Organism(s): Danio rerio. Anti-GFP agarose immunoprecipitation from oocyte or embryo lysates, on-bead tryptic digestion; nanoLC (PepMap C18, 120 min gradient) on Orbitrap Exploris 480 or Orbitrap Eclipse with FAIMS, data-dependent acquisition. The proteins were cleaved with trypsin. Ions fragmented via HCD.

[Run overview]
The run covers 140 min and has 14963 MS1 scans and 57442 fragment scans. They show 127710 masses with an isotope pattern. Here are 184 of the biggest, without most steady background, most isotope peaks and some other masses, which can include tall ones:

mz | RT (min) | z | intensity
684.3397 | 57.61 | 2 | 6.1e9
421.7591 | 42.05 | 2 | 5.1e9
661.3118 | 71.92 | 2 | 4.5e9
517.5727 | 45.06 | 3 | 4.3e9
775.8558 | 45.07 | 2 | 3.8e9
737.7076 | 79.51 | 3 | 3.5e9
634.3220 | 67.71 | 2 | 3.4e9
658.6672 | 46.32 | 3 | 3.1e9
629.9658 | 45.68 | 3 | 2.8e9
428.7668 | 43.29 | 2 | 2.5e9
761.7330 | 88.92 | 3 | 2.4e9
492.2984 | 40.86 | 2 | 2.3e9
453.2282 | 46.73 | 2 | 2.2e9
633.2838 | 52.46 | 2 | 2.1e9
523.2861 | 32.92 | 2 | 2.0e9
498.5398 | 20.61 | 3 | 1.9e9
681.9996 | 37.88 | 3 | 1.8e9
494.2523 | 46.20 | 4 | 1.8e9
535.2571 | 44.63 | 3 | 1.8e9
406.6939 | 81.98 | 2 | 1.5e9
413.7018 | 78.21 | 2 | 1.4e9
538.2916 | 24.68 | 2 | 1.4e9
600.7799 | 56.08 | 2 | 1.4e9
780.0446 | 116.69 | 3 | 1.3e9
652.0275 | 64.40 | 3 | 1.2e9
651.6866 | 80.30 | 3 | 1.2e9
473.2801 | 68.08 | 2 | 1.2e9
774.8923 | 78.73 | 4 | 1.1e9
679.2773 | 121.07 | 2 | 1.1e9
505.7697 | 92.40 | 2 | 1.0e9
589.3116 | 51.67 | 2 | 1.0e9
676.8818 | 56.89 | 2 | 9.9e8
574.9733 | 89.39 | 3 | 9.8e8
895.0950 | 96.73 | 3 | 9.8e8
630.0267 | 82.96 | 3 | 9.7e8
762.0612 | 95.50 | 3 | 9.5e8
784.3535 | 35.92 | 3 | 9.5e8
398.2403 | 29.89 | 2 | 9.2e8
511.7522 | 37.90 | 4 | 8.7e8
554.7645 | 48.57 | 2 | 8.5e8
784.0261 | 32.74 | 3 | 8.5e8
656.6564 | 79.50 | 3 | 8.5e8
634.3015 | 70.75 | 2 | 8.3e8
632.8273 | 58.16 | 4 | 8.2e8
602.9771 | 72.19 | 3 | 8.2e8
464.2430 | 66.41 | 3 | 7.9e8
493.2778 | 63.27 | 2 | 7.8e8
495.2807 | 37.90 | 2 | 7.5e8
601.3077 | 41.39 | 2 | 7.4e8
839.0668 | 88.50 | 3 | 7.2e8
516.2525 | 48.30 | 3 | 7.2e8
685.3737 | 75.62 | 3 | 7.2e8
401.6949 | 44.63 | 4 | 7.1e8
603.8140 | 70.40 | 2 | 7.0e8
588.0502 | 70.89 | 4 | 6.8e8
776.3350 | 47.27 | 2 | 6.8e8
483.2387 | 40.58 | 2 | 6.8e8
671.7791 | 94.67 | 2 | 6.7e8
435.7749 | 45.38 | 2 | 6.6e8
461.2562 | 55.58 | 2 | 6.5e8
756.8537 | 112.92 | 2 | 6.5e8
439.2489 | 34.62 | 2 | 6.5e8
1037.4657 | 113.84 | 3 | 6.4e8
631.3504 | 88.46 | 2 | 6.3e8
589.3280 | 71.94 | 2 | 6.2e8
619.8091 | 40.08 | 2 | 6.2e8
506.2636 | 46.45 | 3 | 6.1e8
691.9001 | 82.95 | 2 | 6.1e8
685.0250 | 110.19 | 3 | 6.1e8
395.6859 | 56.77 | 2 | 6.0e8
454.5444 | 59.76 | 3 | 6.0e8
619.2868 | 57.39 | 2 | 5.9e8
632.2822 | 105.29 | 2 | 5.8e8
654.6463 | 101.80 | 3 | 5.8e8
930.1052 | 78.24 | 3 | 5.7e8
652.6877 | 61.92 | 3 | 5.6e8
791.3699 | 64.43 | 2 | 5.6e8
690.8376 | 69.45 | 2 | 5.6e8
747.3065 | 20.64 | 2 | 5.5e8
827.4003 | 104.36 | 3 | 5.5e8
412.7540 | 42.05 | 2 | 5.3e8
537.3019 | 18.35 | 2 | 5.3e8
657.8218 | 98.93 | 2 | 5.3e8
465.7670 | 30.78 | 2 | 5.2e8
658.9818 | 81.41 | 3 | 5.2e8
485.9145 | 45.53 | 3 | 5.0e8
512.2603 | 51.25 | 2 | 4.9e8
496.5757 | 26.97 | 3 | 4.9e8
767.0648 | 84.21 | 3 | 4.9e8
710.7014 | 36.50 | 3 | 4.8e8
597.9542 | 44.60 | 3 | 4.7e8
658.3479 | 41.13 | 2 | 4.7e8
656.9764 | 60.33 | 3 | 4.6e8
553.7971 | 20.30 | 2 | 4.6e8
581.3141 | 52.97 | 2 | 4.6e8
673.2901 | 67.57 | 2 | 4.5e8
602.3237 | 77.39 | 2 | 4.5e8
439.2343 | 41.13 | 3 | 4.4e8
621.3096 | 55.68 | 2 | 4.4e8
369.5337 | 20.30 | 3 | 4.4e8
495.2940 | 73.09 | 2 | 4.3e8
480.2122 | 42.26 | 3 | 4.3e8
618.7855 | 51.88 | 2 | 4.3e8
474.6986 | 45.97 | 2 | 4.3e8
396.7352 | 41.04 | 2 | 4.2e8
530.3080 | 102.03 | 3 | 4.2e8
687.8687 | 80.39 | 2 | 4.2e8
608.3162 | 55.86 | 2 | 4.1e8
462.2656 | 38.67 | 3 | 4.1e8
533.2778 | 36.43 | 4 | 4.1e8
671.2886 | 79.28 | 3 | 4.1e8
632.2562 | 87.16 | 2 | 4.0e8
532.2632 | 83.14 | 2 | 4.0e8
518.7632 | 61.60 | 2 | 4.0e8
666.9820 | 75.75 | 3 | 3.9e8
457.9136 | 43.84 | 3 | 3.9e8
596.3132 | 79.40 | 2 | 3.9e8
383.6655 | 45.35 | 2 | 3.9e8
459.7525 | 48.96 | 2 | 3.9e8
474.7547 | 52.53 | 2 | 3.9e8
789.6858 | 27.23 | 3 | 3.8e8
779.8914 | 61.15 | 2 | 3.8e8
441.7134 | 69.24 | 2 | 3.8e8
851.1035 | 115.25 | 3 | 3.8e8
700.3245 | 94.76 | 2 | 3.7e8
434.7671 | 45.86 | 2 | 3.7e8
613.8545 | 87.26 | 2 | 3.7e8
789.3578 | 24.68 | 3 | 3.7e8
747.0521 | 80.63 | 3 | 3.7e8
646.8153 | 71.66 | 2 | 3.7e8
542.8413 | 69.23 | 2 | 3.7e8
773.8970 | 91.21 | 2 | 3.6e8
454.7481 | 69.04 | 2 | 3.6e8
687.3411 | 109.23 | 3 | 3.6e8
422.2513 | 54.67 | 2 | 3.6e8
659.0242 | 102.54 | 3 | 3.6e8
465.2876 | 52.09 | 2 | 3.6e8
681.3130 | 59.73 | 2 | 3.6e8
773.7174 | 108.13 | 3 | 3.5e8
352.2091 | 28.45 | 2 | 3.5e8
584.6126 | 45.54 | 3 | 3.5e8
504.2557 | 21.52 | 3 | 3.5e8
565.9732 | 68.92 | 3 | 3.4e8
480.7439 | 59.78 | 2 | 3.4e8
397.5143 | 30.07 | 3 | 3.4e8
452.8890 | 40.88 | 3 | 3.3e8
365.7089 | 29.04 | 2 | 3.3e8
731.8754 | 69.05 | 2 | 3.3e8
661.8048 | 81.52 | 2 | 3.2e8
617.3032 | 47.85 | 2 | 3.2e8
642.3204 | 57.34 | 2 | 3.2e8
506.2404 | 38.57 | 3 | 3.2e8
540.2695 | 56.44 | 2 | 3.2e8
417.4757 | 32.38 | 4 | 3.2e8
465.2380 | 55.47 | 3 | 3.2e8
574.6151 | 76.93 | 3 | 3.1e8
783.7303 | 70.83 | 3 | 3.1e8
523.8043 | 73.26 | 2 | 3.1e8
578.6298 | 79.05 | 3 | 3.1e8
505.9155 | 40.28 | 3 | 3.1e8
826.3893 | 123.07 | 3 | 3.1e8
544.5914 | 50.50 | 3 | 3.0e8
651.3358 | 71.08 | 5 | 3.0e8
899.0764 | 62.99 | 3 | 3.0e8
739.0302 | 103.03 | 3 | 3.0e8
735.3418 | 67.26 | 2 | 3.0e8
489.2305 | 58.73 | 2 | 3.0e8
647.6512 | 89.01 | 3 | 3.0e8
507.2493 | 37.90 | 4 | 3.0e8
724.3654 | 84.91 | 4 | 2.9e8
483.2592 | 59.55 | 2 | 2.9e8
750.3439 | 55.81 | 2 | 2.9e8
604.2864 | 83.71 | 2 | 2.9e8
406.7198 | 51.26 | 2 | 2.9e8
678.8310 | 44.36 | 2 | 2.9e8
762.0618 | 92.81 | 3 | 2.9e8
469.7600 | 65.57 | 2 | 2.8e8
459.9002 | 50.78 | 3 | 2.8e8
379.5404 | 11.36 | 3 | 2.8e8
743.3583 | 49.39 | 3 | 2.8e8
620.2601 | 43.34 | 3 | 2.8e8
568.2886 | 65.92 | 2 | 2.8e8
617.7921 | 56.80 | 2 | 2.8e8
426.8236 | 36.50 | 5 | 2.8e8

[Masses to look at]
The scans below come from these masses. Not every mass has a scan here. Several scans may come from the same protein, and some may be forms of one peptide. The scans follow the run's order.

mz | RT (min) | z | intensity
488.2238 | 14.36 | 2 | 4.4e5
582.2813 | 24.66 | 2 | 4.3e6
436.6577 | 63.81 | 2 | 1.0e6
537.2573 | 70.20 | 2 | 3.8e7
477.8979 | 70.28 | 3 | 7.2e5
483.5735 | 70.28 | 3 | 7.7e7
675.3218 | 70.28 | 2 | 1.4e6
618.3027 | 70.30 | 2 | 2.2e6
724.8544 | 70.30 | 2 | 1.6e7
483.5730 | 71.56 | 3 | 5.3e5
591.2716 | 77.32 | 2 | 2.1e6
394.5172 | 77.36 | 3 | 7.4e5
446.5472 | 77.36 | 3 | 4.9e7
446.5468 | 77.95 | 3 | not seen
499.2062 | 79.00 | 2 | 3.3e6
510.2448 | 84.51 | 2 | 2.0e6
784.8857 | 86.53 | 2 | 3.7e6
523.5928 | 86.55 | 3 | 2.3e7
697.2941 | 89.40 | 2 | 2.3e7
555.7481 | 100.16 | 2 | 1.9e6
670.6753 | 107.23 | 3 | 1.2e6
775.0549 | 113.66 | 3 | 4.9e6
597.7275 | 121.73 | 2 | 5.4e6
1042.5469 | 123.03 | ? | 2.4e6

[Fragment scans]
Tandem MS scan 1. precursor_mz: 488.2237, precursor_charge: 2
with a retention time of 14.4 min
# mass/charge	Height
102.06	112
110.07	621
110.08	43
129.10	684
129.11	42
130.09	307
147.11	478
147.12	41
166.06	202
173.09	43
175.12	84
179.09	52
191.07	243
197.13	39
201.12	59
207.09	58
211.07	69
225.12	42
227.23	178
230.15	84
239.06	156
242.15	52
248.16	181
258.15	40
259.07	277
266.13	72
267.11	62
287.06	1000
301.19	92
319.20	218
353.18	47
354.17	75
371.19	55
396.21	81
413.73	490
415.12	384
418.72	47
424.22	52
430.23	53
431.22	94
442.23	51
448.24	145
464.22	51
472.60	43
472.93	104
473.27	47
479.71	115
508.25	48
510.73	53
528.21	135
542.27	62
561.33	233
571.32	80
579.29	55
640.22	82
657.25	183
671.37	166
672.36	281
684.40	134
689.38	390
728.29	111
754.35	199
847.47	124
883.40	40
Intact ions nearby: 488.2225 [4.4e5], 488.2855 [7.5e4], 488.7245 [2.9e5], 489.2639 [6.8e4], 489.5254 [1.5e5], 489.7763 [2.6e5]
Candidate peptides:
  C[+45.9877]HQLEATK (good)
From: Tudor domain-containing 6 (tdrd6, F1R237)
Fragment ions:
mz,ion
147.11,y1
248.16,y2
319.20,y3
448.24,y4
561.33,y5
689.38,y6
413.73,y7++
287.06,b2
415.12,b3
528.21,b4
657.25,b5
728.29,b6
129.10,y1-H2O
130.09,y1-NH3
230.15,y2-H2O
301.19,y3-H2O
430.23,y4-H2O
671.37,y6-H2O
672.36,y6-NH3
640.22,b5-NH3
259.07,a2
479.71,precursor-NH3++
173.09,int. AT
242.15,int. QL
266.13,int. HQ
353.18,int. QLE-H2O
371.19,int. QLE
442.23,int. QLEA
508.25,int. HQLE
102.06,E immonium
110.07,H immonium

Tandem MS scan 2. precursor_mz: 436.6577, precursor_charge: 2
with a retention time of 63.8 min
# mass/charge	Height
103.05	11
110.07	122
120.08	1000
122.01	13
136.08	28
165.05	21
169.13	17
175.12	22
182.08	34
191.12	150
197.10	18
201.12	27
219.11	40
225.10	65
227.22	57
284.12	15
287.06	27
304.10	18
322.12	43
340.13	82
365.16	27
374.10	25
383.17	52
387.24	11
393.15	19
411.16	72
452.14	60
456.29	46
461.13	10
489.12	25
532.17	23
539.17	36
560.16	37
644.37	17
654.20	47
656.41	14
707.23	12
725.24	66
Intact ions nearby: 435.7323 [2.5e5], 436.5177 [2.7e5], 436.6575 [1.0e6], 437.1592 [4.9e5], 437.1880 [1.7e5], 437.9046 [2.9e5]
Candidate peptides:
  FADSHC[+45.9877]F (good)
From: Tudor domain-containing 6 (tdrd6, F1R237)
Fragment ions:
mz,ion
452.14,y3
539.17,y4
654.20,y5
725.24,y6
219.11,b2
707.23,b6
191.12,a2
197.10,int. SH-CO
225.10,int. SH
287.06,int. HC[+45.9877]
322.12,int. DSH-H2O
340.13,int. DSH
374.10,int. SHC[+45.9877]
411.16,int. ADSH
489.12,int. DSHC[+45.9877]
110.07,H immonium
120.08,F immonium

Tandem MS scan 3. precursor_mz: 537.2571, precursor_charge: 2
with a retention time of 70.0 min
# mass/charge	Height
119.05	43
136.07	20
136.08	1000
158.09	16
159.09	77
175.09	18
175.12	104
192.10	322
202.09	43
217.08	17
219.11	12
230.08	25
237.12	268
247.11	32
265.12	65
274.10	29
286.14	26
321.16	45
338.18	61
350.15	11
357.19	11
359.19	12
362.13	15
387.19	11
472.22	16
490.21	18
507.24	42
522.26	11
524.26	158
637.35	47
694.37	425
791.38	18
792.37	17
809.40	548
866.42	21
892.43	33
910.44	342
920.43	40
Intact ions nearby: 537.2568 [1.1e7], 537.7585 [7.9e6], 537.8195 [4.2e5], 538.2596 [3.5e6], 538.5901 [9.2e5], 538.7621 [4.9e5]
Candidate peptides:
  YTDGLWYR (firm)
From: Tudor domain-containing 6 (tdrd6, F1R237)
Fragment ions:
mz,ion
175.12,y1
338.18,y2
524.26,y3
637.35,y4
694.37,y5
809.40,y6
910.44,y7
265.12,b2
158.09,y1-NH3
321.16,y2-NH3
507.24,y3-NH3
791.38,y6-H2O
792.37,y6-NH3
892.43,y7-H2O
247.11,b2-H2O
362.13,b3-H2O
237.12,a2
217.08,int. TD
274.10,int. TDG
286.14,int. DGL
350.15,int. WY
357.19,int. GLW
387.19,int. TDGL
472.22,int. DGLW
136.08,Y immonium
159.09,W immonium

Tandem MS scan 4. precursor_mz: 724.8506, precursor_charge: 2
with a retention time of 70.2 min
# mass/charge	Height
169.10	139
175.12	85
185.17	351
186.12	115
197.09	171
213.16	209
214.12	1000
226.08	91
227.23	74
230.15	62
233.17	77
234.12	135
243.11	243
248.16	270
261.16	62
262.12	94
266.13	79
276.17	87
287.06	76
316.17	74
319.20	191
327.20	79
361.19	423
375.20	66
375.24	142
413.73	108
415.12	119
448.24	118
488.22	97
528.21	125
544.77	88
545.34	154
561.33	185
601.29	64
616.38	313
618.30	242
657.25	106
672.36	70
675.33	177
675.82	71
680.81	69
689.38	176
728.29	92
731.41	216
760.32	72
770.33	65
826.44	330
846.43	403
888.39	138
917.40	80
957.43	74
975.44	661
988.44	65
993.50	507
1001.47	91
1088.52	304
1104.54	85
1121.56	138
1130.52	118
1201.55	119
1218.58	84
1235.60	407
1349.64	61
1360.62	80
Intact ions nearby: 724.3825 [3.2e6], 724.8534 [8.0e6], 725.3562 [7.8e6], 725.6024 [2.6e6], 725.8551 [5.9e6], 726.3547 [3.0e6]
Against scan 1, this peptide measures about 473.25 Da heavier. The peaks in common include that scan's y2, y3, y4, y5, y6 and y7++. Moved by the same mass: that scan's b2 to 760.32 (b6 here), b3 to 888.39 (b7 here), b4 to 1001.47 (b8 here), b5 to 1130.52 (b9 here), b6 to 1201.55 (b10 here).
Candidate peptides:
  VNFLC[+45.9877]HQLEATK (good)
From: Tudor domain-containing 6 (tdrd6, F1R237)
Fragment ions:
mz,ion
248.16,y2
319.20,y3
448.24,y4
561.33,y5
689.38,y6
826.44,y7
413.73,y7++
975.44,y8
488.22,y8++
1088.52,y9
544.77,y9++
1235.60,y10
618.30,y10++
1349.64,y11
214.12,b2
361.19,b3
760.32,b6
888.39,b7
1001.47,b8
1130.52,b9
1201.55,b10
230.15,y2-H2O
672.36,y6-NH3
957.43,y8-H2O
197.09,b2-NH3
186.12,a2
233.17,int. FL-CO
234.12,int. NF-CO
261.16,int. FL
262.12,int. NF
266.13,int. HQ
287.06,int. C[+45.9877]H
375.20,int. NFL
415.12,int. C[+45.9877]HQ
528.21,int. LC[+45.9877]HQ

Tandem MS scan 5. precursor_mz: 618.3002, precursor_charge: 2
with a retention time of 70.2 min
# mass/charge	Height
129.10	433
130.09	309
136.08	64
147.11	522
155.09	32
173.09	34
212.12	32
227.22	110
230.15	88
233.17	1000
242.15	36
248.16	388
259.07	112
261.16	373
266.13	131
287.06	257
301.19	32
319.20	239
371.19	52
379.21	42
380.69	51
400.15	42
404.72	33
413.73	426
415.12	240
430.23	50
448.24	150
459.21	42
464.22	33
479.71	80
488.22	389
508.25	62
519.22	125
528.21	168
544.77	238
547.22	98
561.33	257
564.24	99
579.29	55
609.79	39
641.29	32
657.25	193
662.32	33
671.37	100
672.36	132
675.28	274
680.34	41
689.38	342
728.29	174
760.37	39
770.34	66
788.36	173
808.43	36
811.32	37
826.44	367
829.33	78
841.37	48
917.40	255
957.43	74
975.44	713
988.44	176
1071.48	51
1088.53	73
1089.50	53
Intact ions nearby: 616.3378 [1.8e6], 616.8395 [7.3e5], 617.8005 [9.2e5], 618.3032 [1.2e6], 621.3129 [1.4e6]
Against scan 4, the neutral mass is about 213.10 Da lighter. The peaks in common include that scan's y5, y6, y7, y7++, y8, y8++, y9 and y9++. Shifted by that mass: scan 4's b6 to 547.22 (b4 here), b7 to 675.28 (b5 here), b8 to 788.36 (b6 here), b9 to 917.40 (b7 here), b10 to 988.44 (b8 here).
Candidate peptides:
  FLC[+45.9877]HQLEATK (good)
From: Tudor domain-containing 6 (tdrd6, F1R237)
Fragment ions:
mz,ion
147.11,y1
248.16,y2
319.20,y3
448.24,y4
561.33,y5
689.38,y6
826.44,y7
413.73,y7++
975.44,y8
488.22,y8++
1088.53,y9
544.77,y9++
261.16,b2
547.22,b4
675.28,b5
788.36,b6
917.40,b7
459.21,b7++
988.44,b8
129.10,y1-H2O
130.09,y1-NH3
230.15,y2-H2O
301.19,y3-H2O
430.23,y4-H2O
671.37,y6-H2O
672.36,y6-NH3
808.43,y7-H2O
404.72,y7-H2O++
957.43,y8-H2O
479.71,y8-NH3++
1071.48,b9-H2O
233.17,a2
519.22,a4
760.37,a6
609.79,precursor-NH3++
173.09,int. AT
242.15,int. QL
259.07,int. C[+45.9877]H-CO
266.13,int. HQ
287.06,int. C[+45.9877]H
371.19,int. QLE
379.21,int. HQL
400.15,int. LC[+45.9877]H
415.12,int. C[+45.9877]HQ
508.25,int. HQLE
528.21,int. LC[+45.9877]HQ

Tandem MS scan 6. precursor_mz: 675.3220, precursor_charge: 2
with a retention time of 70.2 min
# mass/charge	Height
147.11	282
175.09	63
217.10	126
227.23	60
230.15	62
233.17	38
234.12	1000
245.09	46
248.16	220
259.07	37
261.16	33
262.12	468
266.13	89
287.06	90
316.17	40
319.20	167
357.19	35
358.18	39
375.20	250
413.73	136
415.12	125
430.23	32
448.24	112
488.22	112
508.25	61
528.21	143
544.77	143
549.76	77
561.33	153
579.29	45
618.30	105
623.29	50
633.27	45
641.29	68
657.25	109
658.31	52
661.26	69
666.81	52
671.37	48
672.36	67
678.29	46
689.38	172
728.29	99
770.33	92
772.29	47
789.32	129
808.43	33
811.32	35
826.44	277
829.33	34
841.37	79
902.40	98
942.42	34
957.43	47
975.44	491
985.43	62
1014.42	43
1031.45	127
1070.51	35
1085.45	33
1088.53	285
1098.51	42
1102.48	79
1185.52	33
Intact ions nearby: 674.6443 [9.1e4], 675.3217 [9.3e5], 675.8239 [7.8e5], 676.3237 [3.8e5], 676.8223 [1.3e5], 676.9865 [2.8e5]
Relative to scan 4, the neutral mass is about 99.06 Da lighter. The two peak together, so the shorter may have broken off the longer in the ion source. The peaks in common include that scan's y6, y7, y7++, y8, y8++, y9, y9++ and y10++. Moved by the same mass: scan 4's b6 to 661.26 (b5 here), b7 to 789.32 (b6 here), b8 to 902.40 (b7 here), b9 to 1031.45 (b8 here), b10 to 1102.48 (b9 here).
Candidate peptides:
  NFLC[+45.9877]HQLEATK (good)
From: Tudor domain-containing 6 (tdrd6, F1R237)
Fragment ions:
mz,ion
147.11,y1
248.16,y2
319.20,y3
448.24,y4
561.33,y5
689.38,y6
826.44,y7
413.73,y7++
975.44,y8
488.22,y8++
1088.53,y9
544.77,y9++
618.30,y10++
262.12,b2
375.20,b3
661.26,b5
789.32,b6
902.40,b7
1031.45,b8
1102.48,b9
230.15,y2-H2O
430.23,y4-H2O
671.37,y6-H2O
672.36,y6-NH3
808.43,y7-H2O
957.43,y8-H2O
1070.51,y9-H2O
245.09,b2-NH3
357.19,b3-H2O
358.18,b3-NH3
772.29,b6-NH3
1014.42,b8-NH3
1085.45,b9-NH3
1185.52,b10-H2O
234.12,a2
633.27,a5
666.81,precursor-NH3++
233.17,int. FL-CO
259.07,int. C[+45.9877]H-CO
261.16,int. FL
266.13,int. HQ
287.06,int. C[+45.9877]H
415.12,int. C[+45.9877]HQ
508.25,int. HQLE
528.21,int. LC[+45.9877]HQ

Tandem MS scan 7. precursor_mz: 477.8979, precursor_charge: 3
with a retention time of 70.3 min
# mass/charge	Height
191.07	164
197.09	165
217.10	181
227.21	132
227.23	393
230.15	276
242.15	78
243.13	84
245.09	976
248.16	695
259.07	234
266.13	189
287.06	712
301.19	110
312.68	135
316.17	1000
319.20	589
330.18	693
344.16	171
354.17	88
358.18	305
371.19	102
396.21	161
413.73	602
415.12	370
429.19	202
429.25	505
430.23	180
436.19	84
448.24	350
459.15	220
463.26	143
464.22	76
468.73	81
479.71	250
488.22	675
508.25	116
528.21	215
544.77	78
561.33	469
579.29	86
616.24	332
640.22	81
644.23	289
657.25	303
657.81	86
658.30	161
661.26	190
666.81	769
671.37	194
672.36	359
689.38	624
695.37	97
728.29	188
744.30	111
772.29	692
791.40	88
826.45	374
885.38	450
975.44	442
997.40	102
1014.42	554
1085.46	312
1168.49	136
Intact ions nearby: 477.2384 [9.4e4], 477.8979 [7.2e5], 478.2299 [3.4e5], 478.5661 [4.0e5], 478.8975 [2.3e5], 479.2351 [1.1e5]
Candidate peptides:
  VN[-17.0265]FLC[+45.9877]HQLEATK (tentative)
From: Tudor domain-containing 6 (tdrd6, F1R237), if the peptide is right
Fragment ions:
mz,ion
248.16,y2
319.20,y3
448.24,y4
561.33,y5
689.38,y6
826.45,y7
413.73,y7++
975.44,y8
488.22,y8++
544.77,y9++
666.81,y11++
197.09,b2
344.16,b3
436.19,b7++
230.15,y2-H2O
301.19,y3-H2O
430.23,y4-H2O
671.37,y6-H2O
672.36,y6-NH3
479.71,y8-NH3++
657.81,y11-H2O++
658.30,y11-NH3++
316.17,a3
217.10,int. N[-17.0265]F-CO
242.15,int. QL
243.13,int. LE
245.09,int. N[-17.0265]F
259.07,int. C[+45.9877]H-CO
266.13,int. HQ
287.06,int. C[+45.9877]H
358.18,int. N[-17.0265]FL
371.19,int. QLE
415.12,int. C[+45.9877]HQ
508.25,int. HQLE
528.21,int. LC[+45.9877]HQ

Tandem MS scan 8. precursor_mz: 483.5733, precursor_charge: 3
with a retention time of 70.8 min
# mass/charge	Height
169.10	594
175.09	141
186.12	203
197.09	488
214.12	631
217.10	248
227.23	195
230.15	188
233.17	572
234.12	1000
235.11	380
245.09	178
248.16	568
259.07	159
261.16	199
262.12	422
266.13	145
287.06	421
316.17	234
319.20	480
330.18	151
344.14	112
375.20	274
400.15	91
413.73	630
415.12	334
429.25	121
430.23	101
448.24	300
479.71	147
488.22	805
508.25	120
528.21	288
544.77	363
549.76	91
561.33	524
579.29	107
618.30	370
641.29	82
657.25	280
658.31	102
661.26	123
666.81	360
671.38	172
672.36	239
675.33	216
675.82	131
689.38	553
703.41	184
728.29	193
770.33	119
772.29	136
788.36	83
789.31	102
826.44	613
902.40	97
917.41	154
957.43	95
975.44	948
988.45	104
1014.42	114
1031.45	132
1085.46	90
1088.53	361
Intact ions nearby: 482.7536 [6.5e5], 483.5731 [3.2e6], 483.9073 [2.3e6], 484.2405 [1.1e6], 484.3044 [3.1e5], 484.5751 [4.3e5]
The same neutral mass as scan 4, at another charge. Recurring here: scan 4's y6, y7, y7++, y8, y8++, y9, y9++ and y10++.
Candidate peptides:
  VNFLC[+45.9877]HQLEATK (good)
From: Tudor domain-containing 6 (tdrd6, F1R237)
Fragment ions:
mz,ion
248.16,y2
319.20,y3
448.24,y4
561.33,y5
689.38,y6
826.44,y7
413.73,y7++
975.44,y8
488.22,y8++
1088.53,y9
544.77,y9++
618.30,y10++
214.12,b2
230.15,y2-H2O
430.23,y4-H2O
671.38,y6-H2O
672.36,y6-NH3
957.43,y8-H2O
479.71,y8-NH3++
666.81,y11-NH3++
197.09,b2-NH3
186.12,a2
233.17,int. FL-CO
234.12,int. NF-CO
259.07,int. C[+45.9877]H-CO
261.16,int. FL
262.12,int. NF
266.13,int. HQ
287.06,int. C[+45.9877]H
375.20,int. NFL
400.15,int. LC[+45.9877]H
415.12,int. C[+45.9877]HQ
508.25,int. HQLE
528.21,int. LC[+45.9877]HQ

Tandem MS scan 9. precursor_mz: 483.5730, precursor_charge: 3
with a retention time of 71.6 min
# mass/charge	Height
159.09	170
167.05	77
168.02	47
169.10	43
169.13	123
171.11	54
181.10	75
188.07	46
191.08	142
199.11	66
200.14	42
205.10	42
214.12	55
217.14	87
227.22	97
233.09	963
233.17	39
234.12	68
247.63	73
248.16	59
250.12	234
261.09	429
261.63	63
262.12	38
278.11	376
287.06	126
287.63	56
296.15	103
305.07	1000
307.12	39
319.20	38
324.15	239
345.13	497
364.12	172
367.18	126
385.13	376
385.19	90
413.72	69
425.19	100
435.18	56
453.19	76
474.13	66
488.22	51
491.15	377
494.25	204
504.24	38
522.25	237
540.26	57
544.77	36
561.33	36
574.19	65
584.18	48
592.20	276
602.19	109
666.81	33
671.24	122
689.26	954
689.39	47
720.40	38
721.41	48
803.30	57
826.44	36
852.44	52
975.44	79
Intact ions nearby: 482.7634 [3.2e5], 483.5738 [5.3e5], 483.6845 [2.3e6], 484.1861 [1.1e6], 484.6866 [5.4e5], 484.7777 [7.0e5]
Same precursor as scan 8. Recurring here: that scan's y3, y5, y6, y7, y7++, y8, y8++ and y9++.
Candidate peptides:
  VNFLC[+45.9877]HQLEATK (good)
From: Tudor domain-containing 6 (tdrd6, F1R237)
Fragment ions:
mz,ion
248.16,y2
319.20,y3
561.33,y5
689.39,y6
826.44,y7
413.72,y7++
975.44,y8
488.22,y8++
544.77,y9++
214.12,b2
666.81,y11-NH3++

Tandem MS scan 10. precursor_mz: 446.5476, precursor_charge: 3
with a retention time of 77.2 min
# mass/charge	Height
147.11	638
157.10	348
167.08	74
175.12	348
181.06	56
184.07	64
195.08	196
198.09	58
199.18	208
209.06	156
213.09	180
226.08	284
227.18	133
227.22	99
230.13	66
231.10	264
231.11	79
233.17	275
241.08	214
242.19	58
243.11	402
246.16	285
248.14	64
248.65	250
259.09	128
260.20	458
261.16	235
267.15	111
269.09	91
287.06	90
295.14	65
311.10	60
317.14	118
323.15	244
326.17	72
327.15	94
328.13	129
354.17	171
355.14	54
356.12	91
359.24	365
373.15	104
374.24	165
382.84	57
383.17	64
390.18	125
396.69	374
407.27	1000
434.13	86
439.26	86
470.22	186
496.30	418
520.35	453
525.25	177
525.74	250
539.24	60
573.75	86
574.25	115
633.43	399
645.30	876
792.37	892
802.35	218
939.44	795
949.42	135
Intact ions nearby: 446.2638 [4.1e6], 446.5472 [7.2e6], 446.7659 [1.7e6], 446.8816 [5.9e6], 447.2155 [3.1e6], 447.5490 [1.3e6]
Candidate peptides:
  GVNQFFC[+45.9877]HLAR (good)
From: Tudor domain-containing 6 (tdrd6, F1R237)
Fragment ions:
mz,ion
175.12,y1
246.16,y2
359.24,y3
496.30,y4
248.65,y4++
645.30,y5
323.15,y5++
792.37,y6
396.69,y6++
939.44,y7
470.22,y7++
157.10,b2
525.74,y8-NH3++
390.18,int. NQF
434.13,int. FC[+45.9877]H

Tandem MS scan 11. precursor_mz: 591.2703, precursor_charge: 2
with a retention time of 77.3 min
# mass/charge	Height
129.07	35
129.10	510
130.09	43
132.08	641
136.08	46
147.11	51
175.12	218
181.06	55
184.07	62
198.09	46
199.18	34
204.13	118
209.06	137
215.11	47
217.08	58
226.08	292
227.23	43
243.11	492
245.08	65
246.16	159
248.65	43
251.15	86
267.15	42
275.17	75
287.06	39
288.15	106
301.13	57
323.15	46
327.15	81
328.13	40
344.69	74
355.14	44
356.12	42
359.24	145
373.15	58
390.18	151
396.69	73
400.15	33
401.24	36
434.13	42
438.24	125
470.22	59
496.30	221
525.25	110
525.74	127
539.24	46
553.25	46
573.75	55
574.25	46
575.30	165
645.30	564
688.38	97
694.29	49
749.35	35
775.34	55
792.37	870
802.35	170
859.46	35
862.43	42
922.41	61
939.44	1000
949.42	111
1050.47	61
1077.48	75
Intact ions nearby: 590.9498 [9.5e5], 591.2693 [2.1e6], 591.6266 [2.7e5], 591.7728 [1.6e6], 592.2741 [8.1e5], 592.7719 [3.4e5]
Against scan 10, this peptide measures about 156.09 Da lighter. Shared peaks include that scan's y4, y4++, y5, y5++, y6, y6++, y7 and y7++.
Candidate peptides:
  NQFFC[+45.9877]HLAR (good)
From: Tudor domain-containing 6 (tdrd6, F1R237)
Fragment ions:
mz,ion
175.12,y1
246.16,y2
359.24,y3
496.30,y4
248.65,y4++
645.30,y5
323.15,y5++
792.37,y6
396.69,y6++
939.44,y7
470.22,y7++
243.11,b2
390.18,b3
775.34,y6-NH3
922.41,y7-NH3
1050.47,y8-NH3
525.74,y8-NH3++
226.08,b2-NH3
373.15,b3-NH3
215.11,a2
251.15,int. HL
287.06,int. C[+45.9877]H
400.15,int. C[+45.9877]HL
434.13,int. FC[+45.9877]H

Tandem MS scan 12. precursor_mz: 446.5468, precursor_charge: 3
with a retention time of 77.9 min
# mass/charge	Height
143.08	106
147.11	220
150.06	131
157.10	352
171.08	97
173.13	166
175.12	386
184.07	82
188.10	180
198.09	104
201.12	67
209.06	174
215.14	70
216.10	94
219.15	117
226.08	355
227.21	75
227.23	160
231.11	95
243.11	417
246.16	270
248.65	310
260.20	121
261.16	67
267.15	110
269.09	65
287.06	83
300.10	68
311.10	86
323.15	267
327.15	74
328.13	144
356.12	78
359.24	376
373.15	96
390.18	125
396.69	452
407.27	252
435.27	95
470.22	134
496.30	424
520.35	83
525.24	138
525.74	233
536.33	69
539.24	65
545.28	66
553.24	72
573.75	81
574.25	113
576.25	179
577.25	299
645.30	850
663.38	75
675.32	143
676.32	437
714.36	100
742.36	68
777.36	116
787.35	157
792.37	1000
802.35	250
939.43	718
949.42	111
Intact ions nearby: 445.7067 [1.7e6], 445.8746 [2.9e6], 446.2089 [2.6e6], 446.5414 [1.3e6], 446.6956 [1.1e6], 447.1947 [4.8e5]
The same precursor as scan 10. Shared peaks include scan 10's y4, y4++, y5, y5++, y6, y6++, y7 and y7++.
Candidate peptides:
  GVNQFFC[+45.9877]HLAR (good)
From: Tudor domain-containing 6 (tdrd6, F1R237)
Fragment ions:
mz,ion
175.12,y1
246.16,y2
359.24,y3
496.30,y4
248.65,y4++
645.30,y5
323.15,y5++
792.37,y6
396.69,y6++
939.43,y7
470.22,y7++
157.10,b2
525.74,y8-NH3++
243.11,int. NQ
287.06,int. C[+45.9877]H
390.18,int. NQF

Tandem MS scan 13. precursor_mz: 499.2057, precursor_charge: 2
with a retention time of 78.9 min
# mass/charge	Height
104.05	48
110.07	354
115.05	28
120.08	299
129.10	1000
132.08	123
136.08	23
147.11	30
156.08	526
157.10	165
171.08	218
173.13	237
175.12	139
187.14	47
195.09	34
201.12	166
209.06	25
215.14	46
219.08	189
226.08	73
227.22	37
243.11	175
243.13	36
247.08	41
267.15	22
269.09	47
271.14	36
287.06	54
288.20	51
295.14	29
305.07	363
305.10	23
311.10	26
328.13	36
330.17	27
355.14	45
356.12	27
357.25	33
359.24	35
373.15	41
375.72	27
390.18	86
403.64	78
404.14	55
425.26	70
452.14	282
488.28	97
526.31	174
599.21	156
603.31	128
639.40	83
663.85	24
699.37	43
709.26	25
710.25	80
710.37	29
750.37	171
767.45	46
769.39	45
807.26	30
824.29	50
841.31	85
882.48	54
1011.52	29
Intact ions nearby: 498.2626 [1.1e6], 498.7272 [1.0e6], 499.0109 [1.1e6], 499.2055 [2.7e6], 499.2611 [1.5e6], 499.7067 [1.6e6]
Compared with scan 12, the neutral mass is about 340.22 Da lighter. Shared peaks include scan 12's b2. Shifted by that mass: that scan's y4 to 156.08 (y1 here), y5 to 305.07 (y2 here), y6 to 452.14 (y3 here), y7 to 599.21 (y4 here).
Candidate peptides:
  GVNQFFC[+45.9877]H (good)
From: Tudor domain-containing 6 (tdrd6, F1R237)
Fragment ions:
mz,ion
156.08,y1
305.07,y2
452.14,y3
599.21,y4
841.31,y6
157.10,b2
271.14,b3
287.06,y2-H2O
710.25,y5-NH3
824.29,y6-NH3
129.10,a2
243.11,int. NQ
267.15,int. FF-CO
295.14,int. FF
390.18,int. NQF
110.07,H immonium
120.08,F immonium

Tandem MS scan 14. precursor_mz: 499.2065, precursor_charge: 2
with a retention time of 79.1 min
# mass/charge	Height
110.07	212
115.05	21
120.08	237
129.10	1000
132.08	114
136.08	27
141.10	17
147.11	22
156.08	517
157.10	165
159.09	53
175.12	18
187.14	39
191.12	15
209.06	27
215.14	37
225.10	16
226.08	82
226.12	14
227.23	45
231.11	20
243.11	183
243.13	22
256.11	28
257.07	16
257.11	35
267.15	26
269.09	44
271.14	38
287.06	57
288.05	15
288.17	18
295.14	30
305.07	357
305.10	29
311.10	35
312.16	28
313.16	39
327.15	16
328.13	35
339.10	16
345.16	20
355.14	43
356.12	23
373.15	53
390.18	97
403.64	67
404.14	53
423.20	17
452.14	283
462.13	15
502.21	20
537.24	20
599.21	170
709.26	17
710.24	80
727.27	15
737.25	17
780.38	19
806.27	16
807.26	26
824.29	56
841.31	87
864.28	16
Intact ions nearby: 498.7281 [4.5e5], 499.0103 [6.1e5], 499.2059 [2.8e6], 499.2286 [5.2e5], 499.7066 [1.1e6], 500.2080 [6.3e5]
The same precursor as scan 13 and at about the same time. Recurring here: scan 13's b2, b3, y1, y2, y3, y4 and y6.
Candidate peptides:
  GVNQFFC[+45.9877]H (good)
From: Tudor domain-containing 6 (tdrd6, F1R237)
Fragment ions:
mz,ion
156.08,y1
305.07,y2
452.14,y3
599.21,y4
727.27,y5
841.31,y6
157.10,b2
271.14,b3
287.06,y2-H2O
710.24,y5-NH3
824.29,y6-NH3
129.10,a2
243.11,int. NQ
267.15,int. FF-CO
295.14,int. FF
390.18,int. NQF
423.20,int. QFF
537.24,int. NQFF
110.07,H immonium
120.08,F immonium

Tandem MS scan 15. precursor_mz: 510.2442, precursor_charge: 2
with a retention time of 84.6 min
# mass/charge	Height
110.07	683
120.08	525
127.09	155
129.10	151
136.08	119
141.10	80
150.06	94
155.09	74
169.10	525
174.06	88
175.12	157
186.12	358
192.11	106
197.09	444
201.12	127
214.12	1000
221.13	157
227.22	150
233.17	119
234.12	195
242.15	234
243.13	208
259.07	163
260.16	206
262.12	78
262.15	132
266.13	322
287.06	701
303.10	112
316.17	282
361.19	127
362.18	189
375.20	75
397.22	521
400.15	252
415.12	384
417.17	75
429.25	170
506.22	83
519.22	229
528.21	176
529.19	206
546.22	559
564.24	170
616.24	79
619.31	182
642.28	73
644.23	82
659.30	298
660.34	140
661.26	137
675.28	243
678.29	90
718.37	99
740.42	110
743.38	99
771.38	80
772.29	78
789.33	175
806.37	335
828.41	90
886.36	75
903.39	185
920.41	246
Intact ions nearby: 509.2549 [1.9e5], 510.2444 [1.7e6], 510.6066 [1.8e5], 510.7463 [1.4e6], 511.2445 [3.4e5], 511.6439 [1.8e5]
Relative to scan 4, this peptide measures about 429.21 Da lighter. Recurring here: that scan's b2 and b3. Shifted by that mass: scan 4's y7 to 397.22 (y3 here), y8 to 546.22 (y4 here), y9 to 659.30 (y5 here), y10 to 806.37 (y6 here), y11 to 920.41 (y7 here).
Candidate peptides:
  VNFLC[+45.9877]HQL (good)
From: Tudor domain-containing 6 (tdrd6, F1R237)
Fragment ions:
mz,ion
260.16,y2
397.22,y3
546.22,y4
659.30,y5
806.37,y6
920.41,y7
214.12,b2
361.19,b3
242.15,y2-H2O
243.13,y2-NH3
528.21,y4-H2O
529.19,y4-NH3
642.28,y5-NH3
903.39,y7-NH3
197.09,b2-NH3
186.12,a2
234.12,int. NF-CO
259.07,int. C[+45.9877]H-CO
262.12,int. NF
266.13,int. HQ
287.06,int. C[+45.9877]H
375.20,int. NFL
400.15,int. LC[+45.9877]H
415.12,int. C[+45.9877]HQ
110.07,H immonium
120.08,F immonium

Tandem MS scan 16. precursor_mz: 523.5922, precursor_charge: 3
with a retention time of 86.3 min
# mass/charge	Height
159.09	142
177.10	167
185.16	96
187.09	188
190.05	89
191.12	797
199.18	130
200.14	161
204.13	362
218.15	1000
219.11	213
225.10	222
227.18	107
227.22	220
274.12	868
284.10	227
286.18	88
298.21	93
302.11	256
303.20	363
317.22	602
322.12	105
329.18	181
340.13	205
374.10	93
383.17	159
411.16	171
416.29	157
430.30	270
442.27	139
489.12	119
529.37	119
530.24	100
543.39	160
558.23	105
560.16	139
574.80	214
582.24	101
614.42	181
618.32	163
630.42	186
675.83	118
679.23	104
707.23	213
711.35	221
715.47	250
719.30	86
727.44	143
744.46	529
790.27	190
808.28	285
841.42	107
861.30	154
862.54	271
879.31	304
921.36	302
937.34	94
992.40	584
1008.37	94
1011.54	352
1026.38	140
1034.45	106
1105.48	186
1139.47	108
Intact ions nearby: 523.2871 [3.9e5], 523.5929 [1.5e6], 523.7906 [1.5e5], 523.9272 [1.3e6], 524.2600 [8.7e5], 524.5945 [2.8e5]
Candidate peptides:
  FADSHC[+45.9877]FTALIVAK (good)
From: Tudor domain-containing 6 (tdrd6, F1R237)
Fragment ions:
mz,ion
218.15,y2
317.22,y3
430.30,y4
543.39,y5
614.42,y6
715.47,y7
862.54,y8
1011.54,y9
574.80,y10++
618.32,y11++
675.83,y12++
711.35,y13++
219.11,b2
558.23,b5
707.23,b6
1026.38,b9
1139.47,b10
200.14,y2-H2O
937.34,b8-H2O
1008.37,b9-H2O
191.12,a2
530.24,a5
679.23,a6
286.18,int. TAL
298.21,int. ALI
322.12,int. DSH-H2O
340.13,int. DSH
374.10,int. SHC[+45.9877]
411.16,int. ADSH
489.12,int. DSHC[+45.9877]

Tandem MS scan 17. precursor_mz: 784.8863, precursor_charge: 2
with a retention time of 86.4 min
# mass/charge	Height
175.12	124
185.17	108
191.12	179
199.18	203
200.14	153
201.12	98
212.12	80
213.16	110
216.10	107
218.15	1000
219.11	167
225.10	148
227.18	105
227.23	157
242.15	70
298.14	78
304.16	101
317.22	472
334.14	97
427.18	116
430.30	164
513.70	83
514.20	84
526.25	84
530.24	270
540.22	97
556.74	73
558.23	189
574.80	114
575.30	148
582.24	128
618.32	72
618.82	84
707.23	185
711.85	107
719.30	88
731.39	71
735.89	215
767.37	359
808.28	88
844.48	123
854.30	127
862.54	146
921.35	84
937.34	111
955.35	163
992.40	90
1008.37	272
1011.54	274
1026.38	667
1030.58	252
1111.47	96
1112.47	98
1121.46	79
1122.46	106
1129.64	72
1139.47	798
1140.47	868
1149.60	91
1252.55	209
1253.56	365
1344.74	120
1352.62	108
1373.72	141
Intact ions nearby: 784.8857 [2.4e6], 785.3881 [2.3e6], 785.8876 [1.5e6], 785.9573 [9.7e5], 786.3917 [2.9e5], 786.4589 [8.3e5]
The same neutral mass as scan 16, in a different charge state and at about the same time. Shared peaks include that scan's b10, y2, y3, y4, y8, y9, y10++ and y11++.
Candidate peptides:
  FADSHC[+45.9877]FTALIVAK (good)
From: Tudor domain-containing 6 (tdrd6, F1R237)
Fragment ions:
mz,ion
218.15,y2
317.22,y3
430.30,y4
862.54,y8
1011.54,y9
574.80,y10++
618.32,y11++
219.11,b2
334.14,b3
558.23,b5
707.23,b6
854.30,b7
955.35,b8
1026.38,b9
513.70,b9++
1139.47,b10
1252.55,b11
200.14,y2-H2O
201.12,y2-NH3
540.22,b5-H2O
937.34,b8-H2O
1008.37,b9-H2O
1121.46,b10-H2O
191.12,a2
530.24,a5
1111.47,a10
185.17,int. IV-CO
199.18,int. LI-CO
213.16,int. IV
225.10,int. SH
227.18,int. LI
514.20,b9++ iso1
575.30,y10++ iso1
618.82,y11++ iso1
1112.47,a10 iso1
1122.46,b10-H2O iso1
1140.47,b10 iso1

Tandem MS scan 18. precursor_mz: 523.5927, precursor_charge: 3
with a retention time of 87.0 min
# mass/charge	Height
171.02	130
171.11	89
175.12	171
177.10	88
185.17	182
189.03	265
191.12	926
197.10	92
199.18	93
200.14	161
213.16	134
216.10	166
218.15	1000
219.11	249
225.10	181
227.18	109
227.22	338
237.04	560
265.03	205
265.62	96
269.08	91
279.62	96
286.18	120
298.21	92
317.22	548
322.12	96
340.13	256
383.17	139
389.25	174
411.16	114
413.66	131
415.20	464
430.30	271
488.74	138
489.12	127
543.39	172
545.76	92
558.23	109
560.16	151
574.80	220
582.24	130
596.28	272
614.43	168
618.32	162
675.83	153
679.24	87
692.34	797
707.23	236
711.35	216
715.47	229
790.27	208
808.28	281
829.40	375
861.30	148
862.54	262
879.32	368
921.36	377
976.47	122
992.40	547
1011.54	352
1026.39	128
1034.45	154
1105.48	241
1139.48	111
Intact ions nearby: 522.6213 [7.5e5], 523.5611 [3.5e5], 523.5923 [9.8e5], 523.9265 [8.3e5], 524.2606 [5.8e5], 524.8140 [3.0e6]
The same precursor as scan 16. Recurring here: scan 16's y6, y7, y8, y9, y10++, y11++, y12++ and y13++.
Candidate peptides:
  FADSHC[+45.9877]FTALIVAK (good)
From: Tudor domain-containing 6 (tdrd6, F1R237)
Fragment ions:
mz,ion
218.15,y2
317.22,y3
430.30,y4
543.39,y5
614.43,y6
715.47,y7
862.54,y8
1011.54,y9
574.80,y10++
618.32,y11++
675.83,y12++
711.35,y13++
219.11,b2
558.23,b5
279.62,b5++
707.23,b6
1026.39,b9
1139.48,b10
200.14,y2-H2O
191.12,a2
679.24,a6
286.18,int. TAL
298.21,int. ALI
322.12,int. DSH-H2O
340.13,int. DSH
411.16,int. ADSH
489.12,int. DSHC[+45.9877]

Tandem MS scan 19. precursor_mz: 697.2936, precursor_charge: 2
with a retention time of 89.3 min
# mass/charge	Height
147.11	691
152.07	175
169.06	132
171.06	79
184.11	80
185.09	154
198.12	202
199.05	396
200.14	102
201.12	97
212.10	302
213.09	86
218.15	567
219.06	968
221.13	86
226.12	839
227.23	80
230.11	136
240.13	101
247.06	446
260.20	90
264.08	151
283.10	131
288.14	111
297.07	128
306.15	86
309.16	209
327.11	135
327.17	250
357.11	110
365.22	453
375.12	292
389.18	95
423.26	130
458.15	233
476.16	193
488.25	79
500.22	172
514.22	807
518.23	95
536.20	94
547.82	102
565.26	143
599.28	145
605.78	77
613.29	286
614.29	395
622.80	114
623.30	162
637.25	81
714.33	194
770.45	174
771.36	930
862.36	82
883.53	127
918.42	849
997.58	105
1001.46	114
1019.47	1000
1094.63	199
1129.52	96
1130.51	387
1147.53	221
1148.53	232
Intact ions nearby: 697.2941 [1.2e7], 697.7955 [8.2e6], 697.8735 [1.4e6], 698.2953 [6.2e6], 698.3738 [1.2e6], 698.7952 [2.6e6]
Candidate peptides:
  C[+45.9877]PQTFGTVC[+45.9877]FAK (good)
From: Tudor domain-containing 6 (tdrd6, F1R237)
Fragment ions:
mz,ion
147.11,y1
218.15,y2
365.22,y3
514.22,y4
613.29,y5
714.33,y6
771.36,y7
918.42,y8
1019.47,y9
1147.53,y10
622.80,y11++
247.06,b2
375.12,b3
476.16,b4
200.14,y2-H2O
201.12,y2-NH3
1001.46,y9-H2O
1129.52,y10-H2O
1130.51,y10-NH3
565.26,y10-H2O++
357.11,b3-H2O
458.15,b4-H2O
862.36,b8-H2O
219.06,a2
198.12,int. PQ-CO
212.10,int. QT-H2O
226.12,int. PQ
230.11,int. QT
288.14,int. TFG-H2O
297.07,int. C[+45.9877]F
306.15,int. TFG
309.16,int. PQT-H2O
327.17,int. PQT
623.30,y11++ iso1
1148.53,y10 iso1

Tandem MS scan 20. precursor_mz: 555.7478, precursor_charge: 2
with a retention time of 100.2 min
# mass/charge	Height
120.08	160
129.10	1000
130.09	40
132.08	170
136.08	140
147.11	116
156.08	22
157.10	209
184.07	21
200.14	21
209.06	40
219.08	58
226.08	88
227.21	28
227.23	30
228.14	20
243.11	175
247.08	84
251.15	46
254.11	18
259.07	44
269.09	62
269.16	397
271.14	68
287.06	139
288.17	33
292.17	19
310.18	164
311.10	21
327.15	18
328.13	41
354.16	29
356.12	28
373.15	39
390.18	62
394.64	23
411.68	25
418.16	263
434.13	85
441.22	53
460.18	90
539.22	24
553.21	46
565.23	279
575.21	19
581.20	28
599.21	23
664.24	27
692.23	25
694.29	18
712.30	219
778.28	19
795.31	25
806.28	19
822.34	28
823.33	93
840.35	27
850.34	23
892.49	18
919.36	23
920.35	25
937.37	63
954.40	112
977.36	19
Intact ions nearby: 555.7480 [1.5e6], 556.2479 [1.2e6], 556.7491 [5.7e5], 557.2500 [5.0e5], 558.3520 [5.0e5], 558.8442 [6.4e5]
Compared with scan 14, the neutral mass is about 113.08 Da heavier. Shared peaks include scan 14's b2 and b3. Shifted by that mass: that scan's y1 to 269.16 (y2 here), y2 to 418.16 (y3 here), y3 to 565.23 (y4 here), y4 to 712.30 (y5 here), y5 to 840.35 (y6 here).
Candidate peptides:
  GVNQFFC[+45.9877]HL (good)
From: Tudor domain-containing 6 (tdrd6, F1R237)
Fragment ions:
mz,ion
269.16,y2
418.16,y3
565.23,y4
712.30,y5
840.35,y6
954.40,y7
157.10,b2
271.14,b3
251.15,y2-H2O
823.33,y6-NH3
937.37,y7-NH3
254.11,b3-NH3
129.10,a2
243.11,int. NQ
259.07,int. C[+45.9877]H-CO
287.06,int. C[+45.9877]H
390.18,int. NQF
434.13,int. FC[+45.9877]H
581.20,int. FFC[+45.9877]H
120.08,F immonium

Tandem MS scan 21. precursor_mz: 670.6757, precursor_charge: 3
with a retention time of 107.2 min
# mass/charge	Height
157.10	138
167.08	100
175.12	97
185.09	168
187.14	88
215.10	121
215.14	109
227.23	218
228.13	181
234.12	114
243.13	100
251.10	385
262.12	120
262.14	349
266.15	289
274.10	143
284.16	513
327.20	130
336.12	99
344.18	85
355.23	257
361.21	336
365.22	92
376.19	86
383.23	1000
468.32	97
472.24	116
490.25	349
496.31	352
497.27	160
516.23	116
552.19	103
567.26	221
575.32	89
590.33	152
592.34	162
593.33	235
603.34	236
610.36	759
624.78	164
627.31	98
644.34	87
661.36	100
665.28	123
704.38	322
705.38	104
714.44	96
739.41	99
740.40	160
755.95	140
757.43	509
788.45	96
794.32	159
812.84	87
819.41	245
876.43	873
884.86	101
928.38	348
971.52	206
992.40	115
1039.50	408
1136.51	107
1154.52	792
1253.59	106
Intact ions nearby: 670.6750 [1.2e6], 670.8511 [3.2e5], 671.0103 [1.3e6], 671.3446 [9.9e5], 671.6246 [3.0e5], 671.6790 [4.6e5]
Candidate peptides:
  PSVVINFVDYGDTLEVDK (firm)
From: Tudor domain-containing 6 (tdrd6, F1R237)
Fragment ions:
mz,ion
262.14,y2
361.21,y3
490.25,y4
603.34,y5
704.38,y6
819.41,y7
876.43,y8
1039.50,y9
1154.52,y10
1253.59,y11
185.09,b2
284.16,b3
383.23,b4
496.31,b5
610.36,b6
757.43,b7
971.52,b9
344.18,y3-NH3
472.24,y4-H2O
1136.51,y10-H2O
167.08,b2-H2O
266.15,b3-H2O
365.22,b4-H2O
592.34,b6-H2O
593.33,b6-NH3
739.41,b7-H2O
740.40,b7-NH3
157.10,a2
355.23,a4
468.32,a5
187.14,int. TL-CO
215.10,int. VD
215.14,int. TL
228.13,int. IN
234.12,int. NF-CO
243.13,int. LE
262.12,int. NF
274.10,int. GDT
327.20,int. VIN
336.12,int. DYG

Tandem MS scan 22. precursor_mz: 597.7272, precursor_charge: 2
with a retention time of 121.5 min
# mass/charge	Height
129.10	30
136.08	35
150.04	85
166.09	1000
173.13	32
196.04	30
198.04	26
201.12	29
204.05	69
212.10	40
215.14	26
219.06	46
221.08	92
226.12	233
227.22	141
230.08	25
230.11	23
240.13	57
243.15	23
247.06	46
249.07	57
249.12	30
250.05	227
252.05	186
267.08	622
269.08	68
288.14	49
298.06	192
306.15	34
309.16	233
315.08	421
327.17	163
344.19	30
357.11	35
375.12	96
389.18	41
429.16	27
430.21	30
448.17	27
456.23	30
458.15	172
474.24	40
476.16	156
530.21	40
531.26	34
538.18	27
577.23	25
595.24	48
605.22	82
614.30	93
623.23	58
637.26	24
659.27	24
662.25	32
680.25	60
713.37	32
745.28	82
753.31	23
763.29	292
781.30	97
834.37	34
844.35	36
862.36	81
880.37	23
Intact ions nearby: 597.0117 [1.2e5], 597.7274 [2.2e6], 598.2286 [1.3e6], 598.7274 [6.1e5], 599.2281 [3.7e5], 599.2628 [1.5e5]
Compared with scan 19, the neutral mass is about 199.13 Da lighter. Shared peaks include scan 19's b2, b3 and b4. Shifted by that mass: scan 19's y3 to 166.09 (y1 here), y4 to 315.08 (y2 here).
Candidate peptides:
  C[+45.9877]PQTFGTVC[+45.9877]F (good)
From: Tudor domain-containing 6 (tdrd6, F1R237)
Fragment ions:
mz,ion
166.09,y1
315.08,y2
247.06,b2
375.12,b3
476.16,b4
623.23,b5
680.25,b6
781.30,b7
880.37,b8
357.11,b3-H2O
458.15,b4-H2O
605.22,b5-H2O
662.25,b6-H2O
763.29,b7-H2O
862.36,b8-H2O
219.06,a2
448.17,a4
595.24,a5
753.31,a7
173.13,int. TV-CO
201.12,int. TV
212.10,int. QT-H2O
221.08,int. VC[+45.9877]-CO
226.12,int. PQ
230.11,int. QT
249.07,int. VC[+45.9877]
249.12,int. TF
288.14,int. TFG-H2O
306.15,int. TFG
309.16,int. PQT-H2O
327.17,int. PQT
474.24,int. PQTF
531.26,int. PQTFG

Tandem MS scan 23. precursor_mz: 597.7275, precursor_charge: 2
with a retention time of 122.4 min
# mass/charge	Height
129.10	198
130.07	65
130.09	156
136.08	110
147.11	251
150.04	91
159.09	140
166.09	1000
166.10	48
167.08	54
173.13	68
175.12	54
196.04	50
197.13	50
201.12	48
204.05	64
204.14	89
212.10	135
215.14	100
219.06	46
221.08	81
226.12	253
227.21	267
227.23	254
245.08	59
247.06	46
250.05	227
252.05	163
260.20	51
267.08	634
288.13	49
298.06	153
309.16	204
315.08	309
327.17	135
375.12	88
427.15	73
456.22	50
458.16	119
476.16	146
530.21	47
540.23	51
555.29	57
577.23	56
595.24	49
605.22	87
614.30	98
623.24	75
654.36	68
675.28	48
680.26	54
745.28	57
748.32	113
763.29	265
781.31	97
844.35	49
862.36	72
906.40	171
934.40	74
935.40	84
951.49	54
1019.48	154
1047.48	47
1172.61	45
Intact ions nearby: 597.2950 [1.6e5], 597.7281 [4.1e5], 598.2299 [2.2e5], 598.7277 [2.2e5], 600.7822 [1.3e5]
The same precursor as scan 22. The peaks in common include that scan's b2, b3, b4, b5, b6, b7, y1 and y2.
Candidate peptides:
  C[+45.9877]PQTFGTVC[+45.9877]F (good)
From: Tudor domain-containing 6 (tdrd6, F1R237)
Fragment ions:
mz,ion
166.09,y1
315.08,y2
247.06,b2
375.12,b3
476.16,b4
623.24,b5
680.26,b6
781.31,b7
458.16,b4-H2O
605.22,b5-H2O
763.29,b7-H2O
862.36,b8-H2O
219.06,a2
595.24,a5
309.16,int. PQT-H2O
327.17,int. PQT

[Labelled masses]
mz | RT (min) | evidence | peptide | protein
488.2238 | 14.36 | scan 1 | C[+45.9877]HQLEATK | tdrd6
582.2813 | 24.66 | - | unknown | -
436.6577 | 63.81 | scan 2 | FADSHC[+45.9877]F | tdrd6
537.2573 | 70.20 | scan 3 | YTDGLWYR | tdrd6
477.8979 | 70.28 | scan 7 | VN[-17.0265]FLC[+45.9877]HQLEATK (only a guess) | tdrd6, if the peptide is right
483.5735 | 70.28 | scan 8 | VNFLC[+45.9877]HQLEATK | tdrd6
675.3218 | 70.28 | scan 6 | NFLC[+45.9877]HQLEATK | tdrd6
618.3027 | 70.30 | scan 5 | FLC[+45.9877]HQLEATK | tdrd6
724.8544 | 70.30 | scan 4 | VNFLC[+45.9877]HQLEATK | tdrd6
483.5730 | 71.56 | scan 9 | VNFLC[+45.9877]HQLEATK | tdrd6
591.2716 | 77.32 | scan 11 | NQFFC[+45.9877]HLAR | tdrd6
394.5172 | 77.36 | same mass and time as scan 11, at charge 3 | NQFFC[+45.9877]HLAR | tdrd6
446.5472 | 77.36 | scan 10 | GVNQFFC[+45.9877]HLAR | tdrd6
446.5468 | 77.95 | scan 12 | GVNQFFC[+45.9877]HLAR | tdrd6
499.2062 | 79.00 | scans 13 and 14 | GVNQFFC[+45.9877]H | tdrd6
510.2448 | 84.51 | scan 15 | VNFLC[+45.9877]HQL | tdrd6
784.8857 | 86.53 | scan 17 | FADSHC[+45.9877]FTALIVAK | tdrd6
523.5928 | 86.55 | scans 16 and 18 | FADSHC[+45.9877]FTALIVAK | tdrd6
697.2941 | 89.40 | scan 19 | C[+45.9877]PQTFGTVC[+45.9877]FAK | tdrd6
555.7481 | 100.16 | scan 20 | GVNQFFC[+45.9877]HL | tdrd6
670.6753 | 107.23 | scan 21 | PSVVINFVDYGDTLEVDK | tdrd6
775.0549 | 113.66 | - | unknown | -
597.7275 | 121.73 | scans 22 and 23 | C[+45.9877]PQTFGTVC[+45.9877]F | tdrd6
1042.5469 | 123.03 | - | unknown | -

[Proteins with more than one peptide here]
- Scans 1, 2, 3, 4, 5, 6, 8, 9, 10, 11, 12, 13, 14, 15, 16, 17, 18, 19, 20, 21, 22 and 23: 15 peptides of Tudor domain-containing 6 (tdrd6, F1R237). These scans cover residues 939-949, 961-992, 1000-1017 and 1060-1073 of its 2117 residues. Scan 7 may belong here too.